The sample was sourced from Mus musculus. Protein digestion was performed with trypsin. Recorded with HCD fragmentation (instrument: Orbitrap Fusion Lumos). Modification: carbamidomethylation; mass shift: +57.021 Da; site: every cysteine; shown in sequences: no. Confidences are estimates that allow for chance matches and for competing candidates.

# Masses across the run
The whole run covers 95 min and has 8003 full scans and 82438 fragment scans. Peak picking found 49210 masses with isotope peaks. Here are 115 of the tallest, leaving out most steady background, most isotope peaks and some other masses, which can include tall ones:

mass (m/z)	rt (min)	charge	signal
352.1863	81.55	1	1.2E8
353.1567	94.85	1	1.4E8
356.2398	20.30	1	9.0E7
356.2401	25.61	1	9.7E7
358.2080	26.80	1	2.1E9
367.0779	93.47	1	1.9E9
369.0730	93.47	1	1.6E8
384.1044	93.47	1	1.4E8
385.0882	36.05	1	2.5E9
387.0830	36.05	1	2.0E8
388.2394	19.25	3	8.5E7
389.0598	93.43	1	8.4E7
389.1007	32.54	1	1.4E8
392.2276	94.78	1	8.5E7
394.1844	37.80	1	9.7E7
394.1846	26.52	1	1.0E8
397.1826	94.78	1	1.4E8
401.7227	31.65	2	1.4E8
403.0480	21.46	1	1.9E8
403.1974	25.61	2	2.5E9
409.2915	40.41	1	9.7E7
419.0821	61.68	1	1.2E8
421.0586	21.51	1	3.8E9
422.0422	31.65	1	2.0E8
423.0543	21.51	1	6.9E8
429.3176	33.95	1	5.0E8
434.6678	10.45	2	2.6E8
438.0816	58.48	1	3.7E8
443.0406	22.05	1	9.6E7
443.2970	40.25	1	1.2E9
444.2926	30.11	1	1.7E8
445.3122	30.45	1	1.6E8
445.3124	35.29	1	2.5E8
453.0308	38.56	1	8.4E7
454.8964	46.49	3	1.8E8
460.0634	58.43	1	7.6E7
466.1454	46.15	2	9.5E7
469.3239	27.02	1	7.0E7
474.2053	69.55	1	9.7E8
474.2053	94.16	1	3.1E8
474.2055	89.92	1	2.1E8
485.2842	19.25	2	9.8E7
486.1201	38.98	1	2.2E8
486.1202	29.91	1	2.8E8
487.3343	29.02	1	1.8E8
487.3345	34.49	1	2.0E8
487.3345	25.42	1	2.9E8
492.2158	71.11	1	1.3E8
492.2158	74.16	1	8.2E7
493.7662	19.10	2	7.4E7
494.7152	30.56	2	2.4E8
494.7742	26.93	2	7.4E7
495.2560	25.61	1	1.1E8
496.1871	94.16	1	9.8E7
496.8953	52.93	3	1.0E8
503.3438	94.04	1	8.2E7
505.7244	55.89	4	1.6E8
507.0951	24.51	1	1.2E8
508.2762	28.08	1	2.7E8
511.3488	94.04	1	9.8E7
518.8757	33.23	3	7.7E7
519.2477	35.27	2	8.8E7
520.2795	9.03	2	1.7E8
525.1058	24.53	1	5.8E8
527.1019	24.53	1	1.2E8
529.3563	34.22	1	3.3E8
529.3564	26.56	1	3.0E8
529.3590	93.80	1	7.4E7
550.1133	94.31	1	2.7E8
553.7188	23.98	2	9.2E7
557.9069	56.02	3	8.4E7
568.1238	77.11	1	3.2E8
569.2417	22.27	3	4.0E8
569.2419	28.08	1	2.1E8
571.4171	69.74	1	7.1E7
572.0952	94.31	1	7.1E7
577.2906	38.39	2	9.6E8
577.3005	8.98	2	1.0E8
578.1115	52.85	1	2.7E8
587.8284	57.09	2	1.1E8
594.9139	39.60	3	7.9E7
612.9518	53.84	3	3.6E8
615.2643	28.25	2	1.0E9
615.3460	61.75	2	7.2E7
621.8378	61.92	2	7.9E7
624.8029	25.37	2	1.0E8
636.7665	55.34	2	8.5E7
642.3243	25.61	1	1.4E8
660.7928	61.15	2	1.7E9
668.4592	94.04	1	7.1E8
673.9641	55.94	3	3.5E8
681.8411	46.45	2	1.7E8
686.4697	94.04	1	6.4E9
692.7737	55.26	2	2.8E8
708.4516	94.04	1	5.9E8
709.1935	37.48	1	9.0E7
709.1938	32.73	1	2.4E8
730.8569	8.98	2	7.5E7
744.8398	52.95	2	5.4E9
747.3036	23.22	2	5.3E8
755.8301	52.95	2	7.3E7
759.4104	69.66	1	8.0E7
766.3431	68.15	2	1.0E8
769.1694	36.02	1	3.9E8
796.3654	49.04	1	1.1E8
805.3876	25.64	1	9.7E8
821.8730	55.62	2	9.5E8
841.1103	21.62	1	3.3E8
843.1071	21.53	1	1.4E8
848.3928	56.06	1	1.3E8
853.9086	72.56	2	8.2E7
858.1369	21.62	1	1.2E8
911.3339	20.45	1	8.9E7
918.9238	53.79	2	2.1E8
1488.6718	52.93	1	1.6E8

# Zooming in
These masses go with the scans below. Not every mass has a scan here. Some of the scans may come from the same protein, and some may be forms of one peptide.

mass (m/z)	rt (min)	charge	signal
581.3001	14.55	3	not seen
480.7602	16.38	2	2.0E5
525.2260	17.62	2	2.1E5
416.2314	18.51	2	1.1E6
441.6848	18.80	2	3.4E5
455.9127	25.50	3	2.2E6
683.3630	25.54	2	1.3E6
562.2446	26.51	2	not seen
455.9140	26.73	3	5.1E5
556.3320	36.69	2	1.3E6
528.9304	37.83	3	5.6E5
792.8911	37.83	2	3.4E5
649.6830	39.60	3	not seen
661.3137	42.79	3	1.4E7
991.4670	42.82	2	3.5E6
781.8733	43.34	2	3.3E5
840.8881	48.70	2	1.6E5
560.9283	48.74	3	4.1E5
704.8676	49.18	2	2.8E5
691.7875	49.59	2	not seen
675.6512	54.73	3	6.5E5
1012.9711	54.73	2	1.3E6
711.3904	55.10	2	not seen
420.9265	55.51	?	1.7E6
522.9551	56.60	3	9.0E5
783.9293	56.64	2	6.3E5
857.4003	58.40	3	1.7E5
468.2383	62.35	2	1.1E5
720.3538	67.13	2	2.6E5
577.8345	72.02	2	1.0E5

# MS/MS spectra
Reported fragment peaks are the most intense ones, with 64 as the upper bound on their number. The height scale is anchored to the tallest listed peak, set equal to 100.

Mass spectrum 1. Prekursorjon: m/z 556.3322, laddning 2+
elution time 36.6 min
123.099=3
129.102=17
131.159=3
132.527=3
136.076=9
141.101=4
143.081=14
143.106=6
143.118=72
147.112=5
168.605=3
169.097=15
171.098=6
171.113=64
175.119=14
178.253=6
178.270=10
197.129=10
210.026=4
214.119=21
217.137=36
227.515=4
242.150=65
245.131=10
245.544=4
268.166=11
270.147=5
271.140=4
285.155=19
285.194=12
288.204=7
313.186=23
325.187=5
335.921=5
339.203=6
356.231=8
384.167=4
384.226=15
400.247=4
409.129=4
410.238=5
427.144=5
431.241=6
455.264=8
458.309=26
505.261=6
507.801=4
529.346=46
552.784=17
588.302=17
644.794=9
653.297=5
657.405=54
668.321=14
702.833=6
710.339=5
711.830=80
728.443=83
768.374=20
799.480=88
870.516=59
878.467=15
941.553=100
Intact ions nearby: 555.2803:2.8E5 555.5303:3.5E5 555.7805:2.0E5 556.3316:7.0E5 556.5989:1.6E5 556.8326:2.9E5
Annotation:
941.553: y10
799.480: y8
728.443: y7
143.118: a2
242.150: b3
171.113: b2
870.516: y9
657.405: y6
529.346: y5
458.309: y4
313.186: b4
214.119: int AAA
285.155: int AAAA
384.226: b5
143.081: int AA
175.119: y1
285.194: a4
455.264: b6
356.231: a5
288.204: y2
400.247: y8^2
271.140: int AAQ
Rank 1: AVAAAAQAGLLR, near certain, 99%
From: Secretory carrier-associated membrane protein 2 (Scamp2, Q9ERN0)

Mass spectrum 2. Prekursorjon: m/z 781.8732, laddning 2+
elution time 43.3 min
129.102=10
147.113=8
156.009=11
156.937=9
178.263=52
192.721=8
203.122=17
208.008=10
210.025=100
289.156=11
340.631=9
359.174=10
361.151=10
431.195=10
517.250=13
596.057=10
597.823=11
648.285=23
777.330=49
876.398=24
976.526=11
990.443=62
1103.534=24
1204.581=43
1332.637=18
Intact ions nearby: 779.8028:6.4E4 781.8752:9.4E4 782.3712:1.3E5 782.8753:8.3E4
Annotation:
990.443: y8
777.330: y6
1204.581: y10
876.398: y7
1103.534: y9
648.285: y5
1332.637: y11
203.122: a2
517.250: y4
289.156: y2
359.174: b3
361.151: int MQT
Rank 1: VMQTLNVEMNNNR, near certain, 99%
From: Testicular spindle-associated protein SHCBP1L (Shcbp1l, Q3TTP0)

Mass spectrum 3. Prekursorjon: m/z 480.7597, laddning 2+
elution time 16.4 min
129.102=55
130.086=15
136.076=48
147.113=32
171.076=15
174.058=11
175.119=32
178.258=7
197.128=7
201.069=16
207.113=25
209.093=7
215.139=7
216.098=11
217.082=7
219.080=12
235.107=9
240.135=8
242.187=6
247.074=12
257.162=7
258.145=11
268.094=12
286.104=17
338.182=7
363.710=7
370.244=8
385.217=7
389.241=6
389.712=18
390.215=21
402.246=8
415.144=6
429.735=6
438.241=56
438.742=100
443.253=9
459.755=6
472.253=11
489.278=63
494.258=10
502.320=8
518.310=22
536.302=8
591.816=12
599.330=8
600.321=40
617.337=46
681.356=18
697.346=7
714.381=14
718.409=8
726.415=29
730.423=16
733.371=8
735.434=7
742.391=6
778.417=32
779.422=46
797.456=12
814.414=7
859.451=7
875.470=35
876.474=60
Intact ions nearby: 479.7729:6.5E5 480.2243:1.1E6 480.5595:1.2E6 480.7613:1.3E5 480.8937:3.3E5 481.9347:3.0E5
Annotation:
129.102: y1-H2O
136.076: imm(Y)
147.113: y1
726.415: y6
207.113: a2
130.086: y1-NH3
797.456: y7
472.253: p-NH3^2
258.145: y2-H2O
235.107: b2
502.320: y4
363.710: y6^2
814.414: b7
389.241: y3
Rank 1: YASHLLEK, very likely, 95%
From: WD repeat-containing protein 35 (Wdr35, Q8BND3)

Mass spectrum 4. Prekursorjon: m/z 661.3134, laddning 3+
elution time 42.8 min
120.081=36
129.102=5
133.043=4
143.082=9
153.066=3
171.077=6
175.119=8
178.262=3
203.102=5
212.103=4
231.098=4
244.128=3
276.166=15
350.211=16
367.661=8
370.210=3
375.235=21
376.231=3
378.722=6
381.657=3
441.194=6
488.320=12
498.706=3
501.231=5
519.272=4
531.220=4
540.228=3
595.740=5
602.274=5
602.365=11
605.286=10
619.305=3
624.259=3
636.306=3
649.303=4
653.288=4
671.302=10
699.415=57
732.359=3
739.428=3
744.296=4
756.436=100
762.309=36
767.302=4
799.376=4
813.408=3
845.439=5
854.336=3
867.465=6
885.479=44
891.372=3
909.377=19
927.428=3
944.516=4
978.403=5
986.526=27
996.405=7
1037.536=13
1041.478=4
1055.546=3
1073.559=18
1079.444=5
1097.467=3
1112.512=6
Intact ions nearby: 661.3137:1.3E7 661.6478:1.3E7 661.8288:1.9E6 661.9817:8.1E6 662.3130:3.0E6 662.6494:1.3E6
Annotation:
756.436: y7
699.415: y6
885.479: y8
762.309: b7
120.081: imm(F)
986.526: y9
375.235: y3
909.377: b8
1073.559: y10
350.211: y6^2
276.166: y2
488.320: y4
602.365: y5
143.082: b2
175.119: y1
996.405: b9
867.465: y8-H2O
378.722: y7^2
978.403: b9-H2O
602.274: b6
501.231: b5
203.102: int TE-CO
1079.444: b10-H2O
744.296: b7-H2O
231.098: int TE
133.043: imm(C(cam))
212.103: int PN
540.228: b10-H2O^2
891.372: b8-H2O
1097.467: b10
381.657: b7^2
498.706: b9^2
370.210: y7-NH3^2
1055.546: y10-H2O
244.128: int DK
Rank 1: AADKDTCFSTEGPNLVTR, near certain, 99%
From: Albumin (Alb, P07724)
Apparently also in the isolation window: LPANQYTWSSR, charge 2, m/z 661.83; its peaks: y5 636.306, y6 799.376, y7 927.428, y8 1041.478, y9 1112.512

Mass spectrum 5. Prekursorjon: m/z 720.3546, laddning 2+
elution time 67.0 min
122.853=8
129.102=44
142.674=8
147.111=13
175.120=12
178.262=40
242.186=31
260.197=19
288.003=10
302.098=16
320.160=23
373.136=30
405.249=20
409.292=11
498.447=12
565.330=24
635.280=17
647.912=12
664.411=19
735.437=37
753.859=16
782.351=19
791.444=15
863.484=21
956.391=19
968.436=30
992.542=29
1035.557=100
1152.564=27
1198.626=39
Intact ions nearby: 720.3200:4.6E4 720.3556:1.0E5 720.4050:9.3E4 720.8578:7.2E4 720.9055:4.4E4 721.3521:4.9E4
Annotation:
129.102: a2
735.437: y7
242.186: y2-H2O
992.542: y9
1152.564: y10
565.330: y5
863.484: y8
664.411: y6
260.197: y2
147.111: y1
Rank 1: VGMCEQAVSAFLK, near certain, 99%
From: WD repeat-containing protein 35 (Wdr35, Q8BND3)
Apparently also in the isolation window: DGEAVWFGCDVGK, charge 2, m/z 720.32; its peaks: b3 302.098, b4 373.136, y6 635.280, y7 782.351

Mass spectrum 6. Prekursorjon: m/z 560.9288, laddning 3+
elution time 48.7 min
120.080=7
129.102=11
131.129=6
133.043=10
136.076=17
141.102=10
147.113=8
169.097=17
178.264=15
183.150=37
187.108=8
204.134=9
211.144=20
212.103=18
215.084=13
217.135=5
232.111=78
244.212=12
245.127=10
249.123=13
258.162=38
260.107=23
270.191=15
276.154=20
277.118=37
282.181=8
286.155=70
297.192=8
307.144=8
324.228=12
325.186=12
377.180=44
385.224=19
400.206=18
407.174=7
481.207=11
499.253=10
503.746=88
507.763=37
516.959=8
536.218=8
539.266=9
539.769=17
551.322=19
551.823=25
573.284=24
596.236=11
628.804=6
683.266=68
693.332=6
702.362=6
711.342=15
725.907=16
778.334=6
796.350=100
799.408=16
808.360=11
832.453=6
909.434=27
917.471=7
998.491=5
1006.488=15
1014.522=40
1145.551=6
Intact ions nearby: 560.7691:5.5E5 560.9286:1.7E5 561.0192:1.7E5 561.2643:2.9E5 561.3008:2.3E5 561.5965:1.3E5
Annotation:
232.111: a2
1014.522: y9
507.763: y9^2
573.284: y10^2
260.107: b2
711.342: y12^2
129.102: y1-H2O
133.043: a1
499.253: y9-NH3^2
204.134: y2
187.108: y2-NH3
536.218: b4
147.113: y1
917.471: y8
120.080: imm(F)
407.174: b3
1145.551: y10
628.804: y11-H2O^2
Rank 1: CVFEMPNENDKLGK, near certain, 99%
From: a variant or close relative of Vesicle-associated membrane protein-associated protein A (Vapa, Q9WV55)

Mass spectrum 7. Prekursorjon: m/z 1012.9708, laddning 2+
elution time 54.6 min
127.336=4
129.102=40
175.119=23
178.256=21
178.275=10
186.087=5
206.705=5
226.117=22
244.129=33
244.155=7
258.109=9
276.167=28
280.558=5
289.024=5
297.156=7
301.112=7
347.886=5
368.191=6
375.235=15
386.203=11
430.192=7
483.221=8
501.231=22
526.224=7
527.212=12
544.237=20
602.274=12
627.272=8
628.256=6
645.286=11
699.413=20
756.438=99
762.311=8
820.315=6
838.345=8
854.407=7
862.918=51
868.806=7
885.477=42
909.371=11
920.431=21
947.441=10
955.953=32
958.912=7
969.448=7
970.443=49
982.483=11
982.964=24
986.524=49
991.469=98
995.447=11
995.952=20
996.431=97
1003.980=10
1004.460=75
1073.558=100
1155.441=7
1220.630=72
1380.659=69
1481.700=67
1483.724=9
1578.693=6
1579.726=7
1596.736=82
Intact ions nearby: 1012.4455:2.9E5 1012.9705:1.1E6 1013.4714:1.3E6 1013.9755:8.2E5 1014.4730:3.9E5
Against scan 4, this peptide measures about 43.01 Da heavier. The peaks in common include scan 4's y1, y2, y3, y6, y7, y8, y9 and y10. Shifted by that mass: scan 4's b2 to 186.087, b5 to 544.237, b6 to 645.286.
Annotation:
1073.558: y10
756.438: y7
1596.736: y14
1004.460: p-NH3^2
1220.630: y11
1380.659: y12
1481.700: y13
862.918: y15^2
986.524: y9
885.477: y8
244.129: int DK
955.953: y17^2
276.167: y2
175.119: y1
920.431: y16^2
699.413: y6
544.237: b5
375.235: y3
527.212: b5-NH3
645.286: b6
947.441: y17-NH3^2
627.272: b6-H2O
526.224: b5-H2O
430.192: int ADKD
301.112: b3
854.407: y15-NH3^2
628.256: b6-NH3
186.087: b2
Rank 1: [Carbamyl]-AADKDTCFSTEGPNLVTR, very likely, 90%
From: Albumin (Alb, P07724)

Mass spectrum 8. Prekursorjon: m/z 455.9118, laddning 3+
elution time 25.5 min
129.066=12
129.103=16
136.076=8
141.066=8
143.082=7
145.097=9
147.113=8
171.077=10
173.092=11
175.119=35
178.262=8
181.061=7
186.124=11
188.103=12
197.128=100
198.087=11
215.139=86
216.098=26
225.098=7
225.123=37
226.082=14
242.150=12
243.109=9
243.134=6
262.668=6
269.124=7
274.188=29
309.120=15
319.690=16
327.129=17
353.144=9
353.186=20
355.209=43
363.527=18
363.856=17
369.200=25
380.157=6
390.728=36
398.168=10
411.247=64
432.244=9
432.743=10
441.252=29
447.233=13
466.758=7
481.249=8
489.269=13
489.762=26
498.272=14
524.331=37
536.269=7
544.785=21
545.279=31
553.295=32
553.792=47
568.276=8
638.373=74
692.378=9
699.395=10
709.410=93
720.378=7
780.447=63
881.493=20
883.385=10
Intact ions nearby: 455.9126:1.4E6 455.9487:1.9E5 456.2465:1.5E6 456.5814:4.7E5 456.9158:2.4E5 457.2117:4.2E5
Annotation:
709.410: y6
215.139: a2
638.373: y5
411.247: y3
780.447: y7
553.792: y10-NH3^2
355.209: y6^2
524.331: y4
225.123: b2-H2O
390.728: y7^2
175.119: y1
553.295: y10-H2O^2
274.188: y2
441.252: y8^2
489.762: y9-NH3^2
216.098: int NT
353.186: b3-H2O
881.493: y8
319.690: y5^2
498.272: y9^2
489.269: y9-H2O^2
242.150: int LQ
188.103: int NT-CO
173.092: int TA
198.087: int NT-H2O
432.244: y8-H2O^2
145.097: int TA-CO
692.378: y6-NH3
243.109: int QN
568.276: b5-H2O
143.082: int AA
243.134: b2
262.668: y4^2
Rank 1: ELQNTAANLHVR, near certain, 99%
From: Secretory carrier-associated membrane protein 2 (Scamp2, Q9ERN0)

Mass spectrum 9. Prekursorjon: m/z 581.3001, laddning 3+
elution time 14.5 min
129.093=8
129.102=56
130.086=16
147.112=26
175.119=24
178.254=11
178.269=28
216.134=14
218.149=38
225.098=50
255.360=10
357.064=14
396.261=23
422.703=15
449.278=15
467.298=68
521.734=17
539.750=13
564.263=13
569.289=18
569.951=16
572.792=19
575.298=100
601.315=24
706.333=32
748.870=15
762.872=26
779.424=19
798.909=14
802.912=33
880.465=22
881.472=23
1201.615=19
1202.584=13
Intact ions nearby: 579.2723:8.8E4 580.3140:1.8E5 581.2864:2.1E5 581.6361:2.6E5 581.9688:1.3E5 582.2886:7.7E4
Annotation:
575.298: p-H2O^3
129.102: y1-H2O
225.098: b2
218.149: y2
802.912: y15^2
706.333: b13^2
762.872: b14^2
147.112: y1
601.315: y11^2
881.472: y8 isotope
880.465: y8
779.424: y7
1201.615: y11
130.086: y1-NH3
422.703: b8-H2O^2
216.134: int SK
539.750: b10^2
Rank 1: HSTSKPSHTDIYGLAK, near certain, 99%
From: Ceramide synthase 3 (Cers3, Q1A3B0)

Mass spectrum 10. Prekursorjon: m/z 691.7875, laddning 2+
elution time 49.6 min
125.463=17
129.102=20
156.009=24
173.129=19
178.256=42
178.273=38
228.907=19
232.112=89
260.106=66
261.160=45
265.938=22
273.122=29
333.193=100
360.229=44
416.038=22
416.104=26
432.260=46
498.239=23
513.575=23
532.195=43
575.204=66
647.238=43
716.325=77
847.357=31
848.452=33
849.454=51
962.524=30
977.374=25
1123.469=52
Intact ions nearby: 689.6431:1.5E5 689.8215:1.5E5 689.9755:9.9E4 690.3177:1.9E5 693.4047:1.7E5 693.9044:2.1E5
Against scan 6, this peptide measures about 298.20 Da lighter. The peaks in common include scan 6's b2. Moved by the same mass: that scan's y9 to 716.325 (y6 here), y10 to 847.357 (y7 here).
Annotation:
232.112: a2
716.325: y6
260.106: b2
1123.469: y9
847.357: y7
129.102: y1-H2O
Rank 1: CVFEMPNENDK, very likely, 90%
From: Vesicle-associated membrane protein-associated protein A (Vapa, Q9WV55)

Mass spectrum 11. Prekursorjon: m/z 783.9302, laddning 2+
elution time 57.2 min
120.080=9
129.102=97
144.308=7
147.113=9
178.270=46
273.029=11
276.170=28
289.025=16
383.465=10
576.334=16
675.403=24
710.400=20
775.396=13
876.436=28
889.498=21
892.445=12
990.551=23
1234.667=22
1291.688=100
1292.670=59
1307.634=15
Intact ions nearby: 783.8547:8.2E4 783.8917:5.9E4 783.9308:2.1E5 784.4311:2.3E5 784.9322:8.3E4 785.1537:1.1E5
Annotation:
1291.688: y12
129.102: y1-H2O
276.170: b2
675.403: y6
990.551: y9
1234.667: y11
889.498: y8
710.400: y13^2
576.334: y5
120.080: imm(F)
147.113: y1
Rank 1: FKGPFTDVVTTNLK, near certain, 99%
From: Vesicle-associated membrane protein-associated protein A (Vapa, Q9WV55)

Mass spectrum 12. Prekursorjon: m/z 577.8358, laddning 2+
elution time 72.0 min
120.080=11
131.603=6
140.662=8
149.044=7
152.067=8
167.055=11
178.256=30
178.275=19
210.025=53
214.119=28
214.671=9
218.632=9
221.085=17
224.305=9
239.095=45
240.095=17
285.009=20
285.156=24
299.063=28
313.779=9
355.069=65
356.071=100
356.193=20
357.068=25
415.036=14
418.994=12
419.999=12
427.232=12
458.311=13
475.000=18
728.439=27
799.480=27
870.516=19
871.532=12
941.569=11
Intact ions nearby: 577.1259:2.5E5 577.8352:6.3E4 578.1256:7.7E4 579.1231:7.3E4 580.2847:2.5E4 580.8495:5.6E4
Annotation:
214.119: b2
799.480: y8
728.439: y7
285.156: b3
356.193: b4
870.516: y9
458.311: y4
427.232: b5
Rank 1: [Carbamyl]-AVAAAAQAGLLR, toss-up, 40%; or something else, toss-up, 60%
From: Secretory carrier-associated membrane protein 2 (Scamp2, Q9ERN0), if the peptide is right

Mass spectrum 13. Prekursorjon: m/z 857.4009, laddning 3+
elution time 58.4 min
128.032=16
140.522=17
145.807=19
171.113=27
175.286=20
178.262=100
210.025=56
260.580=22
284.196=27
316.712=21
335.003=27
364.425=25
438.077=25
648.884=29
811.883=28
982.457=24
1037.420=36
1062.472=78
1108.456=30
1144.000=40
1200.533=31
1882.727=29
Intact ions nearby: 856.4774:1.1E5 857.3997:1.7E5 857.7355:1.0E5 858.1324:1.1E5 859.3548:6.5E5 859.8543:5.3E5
Annotation:
1062.472: y19^2
1144.000: y20^2
1037.420: y9
1200.533: y21^2
1108.456: y10
284.196: b3
171.113: b2
982.457: y18^2
Rank 1: VALYCDQVLQGSKAEDAEEAMSR, very likely, 90%
From: Testicular spindle-associated protein SHCBP1L (Shcbp1l, Q3TTP0)

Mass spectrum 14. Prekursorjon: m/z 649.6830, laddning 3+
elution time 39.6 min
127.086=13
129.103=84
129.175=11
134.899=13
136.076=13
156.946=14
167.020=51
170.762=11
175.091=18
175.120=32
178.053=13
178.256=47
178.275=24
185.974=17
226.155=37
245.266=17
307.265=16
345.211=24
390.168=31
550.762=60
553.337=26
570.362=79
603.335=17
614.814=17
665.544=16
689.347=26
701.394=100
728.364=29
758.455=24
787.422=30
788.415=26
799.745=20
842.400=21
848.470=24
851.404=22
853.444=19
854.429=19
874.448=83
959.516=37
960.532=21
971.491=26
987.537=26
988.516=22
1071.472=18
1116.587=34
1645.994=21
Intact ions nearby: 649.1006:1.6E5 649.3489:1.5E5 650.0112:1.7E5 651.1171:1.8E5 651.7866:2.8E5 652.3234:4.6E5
Annotation:
129.103: y1-H2O
874.448: y8
570.362: b5
959.516: b8
1116.587: y10
390.168: int PYE
787.422: y7
728.364: b13-H2O^2
553.337: b5-NH3
987.537: y9
345.211: y3
136.076: imm(Y)
Rank 1: KLTINPYEISGCPKPTK picked at isotope +1, very likely, 85%; or something else, long shot, 15%
From: Proteasome activator complex subunit 4 (Psme4, Q5SSW2)

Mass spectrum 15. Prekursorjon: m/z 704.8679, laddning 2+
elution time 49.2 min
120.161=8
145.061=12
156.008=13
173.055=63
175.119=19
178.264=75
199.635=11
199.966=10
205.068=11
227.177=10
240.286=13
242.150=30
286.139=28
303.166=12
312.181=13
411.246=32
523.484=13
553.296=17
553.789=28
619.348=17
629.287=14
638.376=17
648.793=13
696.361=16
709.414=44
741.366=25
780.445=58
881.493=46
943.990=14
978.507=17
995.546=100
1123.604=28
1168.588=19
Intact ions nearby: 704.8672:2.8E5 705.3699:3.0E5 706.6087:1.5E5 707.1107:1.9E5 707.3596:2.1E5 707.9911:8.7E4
Compared with scan 8, this peptide measures about 43.01 Da heavier. Recurring here: scan 8's y1, y3, y5, y6, y7 and y8. Shifted by that mass: scan 8's b2 to 286.139.
Annotation:
995.546: y9
173.055: b1
780.445: y7
881.493: y8
709.414: y6
411.246: y3
242.150: int LQ
553.789: y10-NH3^2
286.139: b2
1123.604: y10
175.119: y1
638.376: y5
978.507: y9-NH3
553.296: y10-H2O^2
696.361: p-NH3^2
629.287: b5
145.061: a1
Rank 1: [Carbamyl]-ELQNTAANLHVR, very likely, 90%
From: Secretory carrier-associated membrane protein 2 (Scamp2, Q9ERN0)

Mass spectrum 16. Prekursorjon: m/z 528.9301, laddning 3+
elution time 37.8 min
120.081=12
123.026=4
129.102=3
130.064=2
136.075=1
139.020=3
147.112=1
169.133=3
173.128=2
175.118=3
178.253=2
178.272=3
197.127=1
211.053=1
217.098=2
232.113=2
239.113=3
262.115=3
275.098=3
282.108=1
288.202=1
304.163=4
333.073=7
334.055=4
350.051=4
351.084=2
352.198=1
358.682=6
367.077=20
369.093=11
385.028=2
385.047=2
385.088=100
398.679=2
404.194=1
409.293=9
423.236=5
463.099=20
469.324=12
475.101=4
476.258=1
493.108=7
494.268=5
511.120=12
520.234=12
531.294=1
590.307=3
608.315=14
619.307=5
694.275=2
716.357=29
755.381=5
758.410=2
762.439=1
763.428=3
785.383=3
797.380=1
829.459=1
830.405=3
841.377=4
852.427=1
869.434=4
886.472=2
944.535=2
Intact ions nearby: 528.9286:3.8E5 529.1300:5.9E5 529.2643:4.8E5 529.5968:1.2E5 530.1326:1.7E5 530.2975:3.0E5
Annotation:
716.357: y6
608.315: b6
520.234: y4
120.081: imm(F)
358.682: y6^2
755.381: b7
423.236: b4
619.307: y5
494.268: b5
304.163: y2
869.434: b8
830.405: y7
590.307: b6-H2O
239.113: b2
175.118: y1
404.194: int AANF
476.258: b5-H2O
352.198: b3
Rank 1: HTLAANFNPVSEER, near certain, 99%
From: Cation-dependent mannose-6-phosphate receptor (M6pr, P24668)

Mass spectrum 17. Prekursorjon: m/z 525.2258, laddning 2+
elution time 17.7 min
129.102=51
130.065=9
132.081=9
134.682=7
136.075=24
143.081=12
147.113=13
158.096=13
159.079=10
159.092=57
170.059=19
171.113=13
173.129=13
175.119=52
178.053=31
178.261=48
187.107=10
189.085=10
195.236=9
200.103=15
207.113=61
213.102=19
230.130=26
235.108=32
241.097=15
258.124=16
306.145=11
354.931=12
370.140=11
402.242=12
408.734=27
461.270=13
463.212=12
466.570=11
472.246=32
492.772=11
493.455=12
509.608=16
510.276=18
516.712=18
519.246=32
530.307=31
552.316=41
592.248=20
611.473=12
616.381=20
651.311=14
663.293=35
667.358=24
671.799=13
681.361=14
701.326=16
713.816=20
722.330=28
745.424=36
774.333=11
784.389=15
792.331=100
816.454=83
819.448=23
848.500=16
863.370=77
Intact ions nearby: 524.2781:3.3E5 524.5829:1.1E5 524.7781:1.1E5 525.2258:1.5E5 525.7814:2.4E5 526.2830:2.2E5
Annotation:
792.331: y6
863.370: y7
159.092: imm(W)
175.119: y1
663.293: y5
230.130: a2
592.248: y4
516.712: p-NH3^2
258.124: b2
463.212: y3
774.333: y6-H2O
Rank 1: WAEAECQR, near certain, 99%
From: BTB/POZ domain-containing protein 1 (Btbd1, P58544)

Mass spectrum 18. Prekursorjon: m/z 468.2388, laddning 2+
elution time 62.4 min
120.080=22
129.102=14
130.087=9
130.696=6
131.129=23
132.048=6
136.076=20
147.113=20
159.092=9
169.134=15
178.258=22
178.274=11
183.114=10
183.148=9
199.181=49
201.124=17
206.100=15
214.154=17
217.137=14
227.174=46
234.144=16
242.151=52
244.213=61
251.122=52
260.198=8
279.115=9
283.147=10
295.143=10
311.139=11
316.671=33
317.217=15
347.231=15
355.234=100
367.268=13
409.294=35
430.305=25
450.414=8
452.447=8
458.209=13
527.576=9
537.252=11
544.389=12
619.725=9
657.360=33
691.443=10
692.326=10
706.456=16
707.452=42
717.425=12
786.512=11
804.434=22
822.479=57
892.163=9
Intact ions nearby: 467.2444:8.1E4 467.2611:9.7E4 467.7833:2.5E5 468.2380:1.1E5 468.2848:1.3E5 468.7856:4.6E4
Annotation:
251.122: a2
657.360: y5
804.434: y6
120.080: imm(F)
136.076: imm(Y)
147.113: y1
234.144: y2
347.231: y3
129.102: y1-H2O
130.087: y1-NH3
279.115: b2
Rank 1: MFFYLSK, near certain, 98%
From: WD repeat-containing protein 35 (Wdr35, Q8BND3)

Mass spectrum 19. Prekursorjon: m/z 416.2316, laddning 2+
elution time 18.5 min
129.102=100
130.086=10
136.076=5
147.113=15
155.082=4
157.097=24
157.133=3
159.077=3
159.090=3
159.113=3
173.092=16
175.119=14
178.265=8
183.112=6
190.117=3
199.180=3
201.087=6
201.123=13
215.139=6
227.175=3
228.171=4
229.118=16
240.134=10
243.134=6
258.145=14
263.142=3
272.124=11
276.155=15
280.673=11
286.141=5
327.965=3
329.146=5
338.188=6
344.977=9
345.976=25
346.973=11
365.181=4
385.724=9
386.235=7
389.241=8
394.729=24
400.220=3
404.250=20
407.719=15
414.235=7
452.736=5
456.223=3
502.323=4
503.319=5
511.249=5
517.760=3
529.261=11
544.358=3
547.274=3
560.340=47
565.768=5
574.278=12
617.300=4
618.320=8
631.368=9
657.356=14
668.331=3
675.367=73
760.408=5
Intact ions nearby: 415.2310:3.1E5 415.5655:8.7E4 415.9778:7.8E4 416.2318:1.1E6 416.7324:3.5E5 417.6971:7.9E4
Annotation:
129.102: a1
675.367: y6
560.340: y5
157.097: b1
404.250: y3
276.155: y2
147.113: y1
407.719: p-NH3^2
657.356: y6-H2O
258.145: y2-H2O
272.124: b2
280.673: y5^2
130.086: y1-NH3
386.235: y3-H2O
414.235: int GVKE
338.188: y6^2
503.319: y4
329.146: b3
228.171: int VK
668.331: b6-NH3
400.220: int DGVK
Rank 1: [Carbamyl]-LDGVKEK, very likely, 85%; or something else, long shot, 15%
From: Albumin (Alb, P07724)

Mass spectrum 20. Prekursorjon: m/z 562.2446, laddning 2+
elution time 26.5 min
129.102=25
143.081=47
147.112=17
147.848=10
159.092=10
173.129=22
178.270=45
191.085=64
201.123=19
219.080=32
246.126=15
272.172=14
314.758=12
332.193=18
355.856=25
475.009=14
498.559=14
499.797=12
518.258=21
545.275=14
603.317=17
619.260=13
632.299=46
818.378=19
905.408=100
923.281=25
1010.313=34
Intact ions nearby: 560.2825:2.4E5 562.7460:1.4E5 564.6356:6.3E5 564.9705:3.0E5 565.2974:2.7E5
Annotation:
905.408: y8
191.085: a2
632.299: y6
219.080: b2
129.102: y1-H2O
518.258: y5
818.378: y7
332.193: y3
147.112: y1
159.092: imm(W)
Rank 1: SMSWNADGQK, near certain, 99%
From: WD repeat-containing protein 35 (Wdr35, Q8BND3)

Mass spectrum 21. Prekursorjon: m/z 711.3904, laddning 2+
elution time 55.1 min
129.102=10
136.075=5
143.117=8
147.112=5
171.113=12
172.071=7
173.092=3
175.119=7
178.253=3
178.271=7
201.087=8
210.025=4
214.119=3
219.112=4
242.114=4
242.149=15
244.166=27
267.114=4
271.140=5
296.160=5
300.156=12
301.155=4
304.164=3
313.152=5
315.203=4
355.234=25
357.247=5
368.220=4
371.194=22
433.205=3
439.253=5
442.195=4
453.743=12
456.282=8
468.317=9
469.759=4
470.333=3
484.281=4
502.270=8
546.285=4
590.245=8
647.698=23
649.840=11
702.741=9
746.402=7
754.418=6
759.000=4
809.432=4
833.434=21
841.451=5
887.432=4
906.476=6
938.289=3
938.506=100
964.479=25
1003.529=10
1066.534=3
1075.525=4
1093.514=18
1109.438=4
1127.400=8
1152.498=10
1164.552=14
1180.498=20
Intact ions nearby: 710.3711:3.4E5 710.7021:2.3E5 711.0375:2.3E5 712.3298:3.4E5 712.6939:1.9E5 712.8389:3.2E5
Annotation:
938.506: y9
371.194: b4
300.156: b3
171.113: b2
456.282: a5
143.117: a2
175.119: y1
754.418: y7
841.451: y8
484.281: b5
469.759: y9^2
242.114: int PSG
Rank 1: GLEALPSPSGQLPR, near certain, 99%
From: Reproductive homeobox 8 (Rhox8, Q6VSS7)
Apparently also in the isolation window: TGTAEMSSILEER, charge 2, m/z 712.34; its peaks: y2 304.164, y3 433.205, y4 546.285, y6 746.402, y7 833.434, y8 964.479, y9 1093.514, y10 1164.552

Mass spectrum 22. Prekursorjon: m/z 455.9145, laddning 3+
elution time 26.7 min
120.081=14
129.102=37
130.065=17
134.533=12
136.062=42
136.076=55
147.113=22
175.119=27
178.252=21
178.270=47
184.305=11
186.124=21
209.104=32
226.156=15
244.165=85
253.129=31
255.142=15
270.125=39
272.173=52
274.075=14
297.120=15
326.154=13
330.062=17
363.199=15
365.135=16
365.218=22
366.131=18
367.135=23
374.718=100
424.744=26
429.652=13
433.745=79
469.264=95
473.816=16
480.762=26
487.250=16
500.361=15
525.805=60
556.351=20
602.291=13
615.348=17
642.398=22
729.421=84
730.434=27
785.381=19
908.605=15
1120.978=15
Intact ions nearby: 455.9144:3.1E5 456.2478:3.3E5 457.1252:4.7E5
Annotation:
469.264: y8^2
729.421: y6
433.745: y7^2
525.805: y9^2
272.173: y2
175.119: y1
424.744: y7-H2O^2
365.218: y6^2
642.398: y5
255.142: y2-NH3
Rank 1: EWIAHSEKLPR, near certain, 99%
From: Sperm acrosome-associated protein 9 (Spaca9, Q7TPM5)

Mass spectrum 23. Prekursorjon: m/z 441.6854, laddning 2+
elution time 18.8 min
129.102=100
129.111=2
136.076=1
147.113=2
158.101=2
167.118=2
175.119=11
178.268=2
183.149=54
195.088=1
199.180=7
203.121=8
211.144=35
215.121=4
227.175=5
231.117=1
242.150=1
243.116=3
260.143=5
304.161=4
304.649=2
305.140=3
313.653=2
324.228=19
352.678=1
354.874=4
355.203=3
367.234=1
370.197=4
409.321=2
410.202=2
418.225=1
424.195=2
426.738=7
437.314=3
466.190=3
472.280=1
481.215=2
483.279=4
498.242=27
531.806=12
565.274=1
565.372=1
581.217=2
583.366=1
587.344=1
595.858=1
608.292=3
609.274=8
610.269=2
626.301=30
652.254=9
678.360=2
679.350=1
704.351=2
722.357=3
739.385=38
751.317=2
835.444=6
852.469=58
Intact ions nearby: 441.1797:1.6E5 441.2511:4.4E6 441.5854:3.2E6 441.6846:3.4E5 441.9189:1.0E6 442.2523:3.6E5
Annotation:
175.119: y1
652.254: y5
203.121: a2
466.190: y3
751.317: y6
581.217: y4
231.117: b2
Rank 1: MVADMCR, very likely, 90%
From: Proteasome activator complex subunit 4 (Psme4, Q5SSW2)
Apparently also in the isolation window: MKPILLQGHER, charge 3, m/z 441.25; its peaks: b2 260.143, y2 304.161, y4 498.242, b5 583.366, y5 626.301, y6 739.385, y7 852.469

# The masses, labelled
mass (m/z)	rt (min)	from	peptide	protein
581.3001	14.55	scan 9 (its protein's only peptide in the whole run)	HSTSKPSHTDIYGLAK	Cers3 (rests on one peptide)
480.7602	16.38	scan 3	YASHLLEK	Wdr35
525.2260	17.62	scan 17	WAEAECQR	Btbd1
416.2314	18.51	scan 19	[Carbamyl]-LDGVKEK	Alb
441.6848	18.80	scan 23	MVADMCR	Psme4
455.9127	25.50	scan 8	ELQNTAANLHVR	Scamp2
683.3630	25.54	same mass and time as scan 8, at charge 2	ELQNTAANLHVR	Scamp2
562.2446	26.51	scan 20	SMSWNADGQK	Wdr35
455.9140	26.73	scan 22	EWIAHSEKLPR	Spaca9
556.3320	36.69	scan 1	AVAAAAQAGLLR	Scamp2
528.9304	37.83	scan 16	HTLAANFNPVSEER	M6pr
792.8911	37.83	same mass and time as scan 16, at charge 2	HTLAANFNPVSEER	M6pr
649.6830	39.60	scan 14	KLTINPYEISGCPKPTK picked at isotope +1	Psme4
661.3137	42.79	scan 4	AADKDTCFSTEGPNLVTR	Alb
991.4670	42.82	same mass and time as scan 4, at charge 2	AADKDTCFSTEGPNLVTR	Alb
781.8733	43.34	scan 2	VMQTLNVEMNNNR	Shcbp1l
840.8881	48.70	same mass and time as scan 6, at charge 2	CVFEMPNENDKLGK	a variant or close relative of Vapa
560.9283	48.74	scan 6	CVFEMPNENDKLGK	a variant or close relative of Vapa
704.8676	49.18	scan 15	[Carbamyl]-ELQNTAANLHVR	Scamp2
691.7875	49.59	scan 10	CVFEMPNENDK	Vapa
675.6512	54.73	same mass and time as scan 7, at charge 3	[Carbamyl]-AADKDTCFSTEGPNLVTR	Alb
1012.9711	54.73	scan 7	[Carbamyl]-AADKDTCFSTEGPNLVTR	Alb
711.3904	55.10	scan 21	GLEALPSPSGQLPR	Rhox8
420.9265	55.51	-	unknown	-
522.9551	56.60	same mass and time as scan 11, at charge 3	FKGPFTDVVTTNLK	Vapa
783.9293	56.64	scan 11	FKGPFTDVVTTNLK	Vapa
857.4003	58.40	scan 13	VALYCDQVLQGSKAEDAEEAMSR	Shcbp1l
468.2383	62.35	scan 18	MFFYLSK	Wdr35
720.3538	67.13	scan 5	VGMCEQAVSAFLK	Wdr35
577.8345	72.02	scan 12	[Carbamyl]-AVAAAAQAGLLR (only a guess)	Scamp2, if the peptide is right

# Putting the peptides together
- Scans 1, 8 and 15: 2 peptides of Secretory carrier-associated membrane protein 2 (Scamp2, Q9ERN0). These scans cover residues 76-87 and 105-116 of its 329 residues. Scan 12 may belong here too.
- Scans 2 and 13: 2 peptides of Testicular spindle-associated protein SHCBP1L (Shcbp1l, Q3TTP0). These scans cover residues 109-131 and 613-625 of its 639 residues.
- Scans 3, 5, 18 and 20: 4 peptides of WD repeat-containing protein 35 (Wdr35, Q8BND3). These scans cover residues 1-7, 120-129, 869-881 and 920-927 of its 1181 residues.
- Scans 4, 7 and 19: 2 peptides of Albumin (Alb, P07724). These scans cover residues 206-212 and 585-602 of its 608 residues.
- Scans 6, 10 and 11: 3 peptides of Vesicle-associated membrane protein-associated protein A (Vapa, Q9WV55) or of its close relatives.
- Scans 14 and 23: 2 peptides of Proteasome activator complex subunit 4 (Psme4, Q5SSW2). These scans cover residues 626-632 and 1221-1237 of its 1843 residues.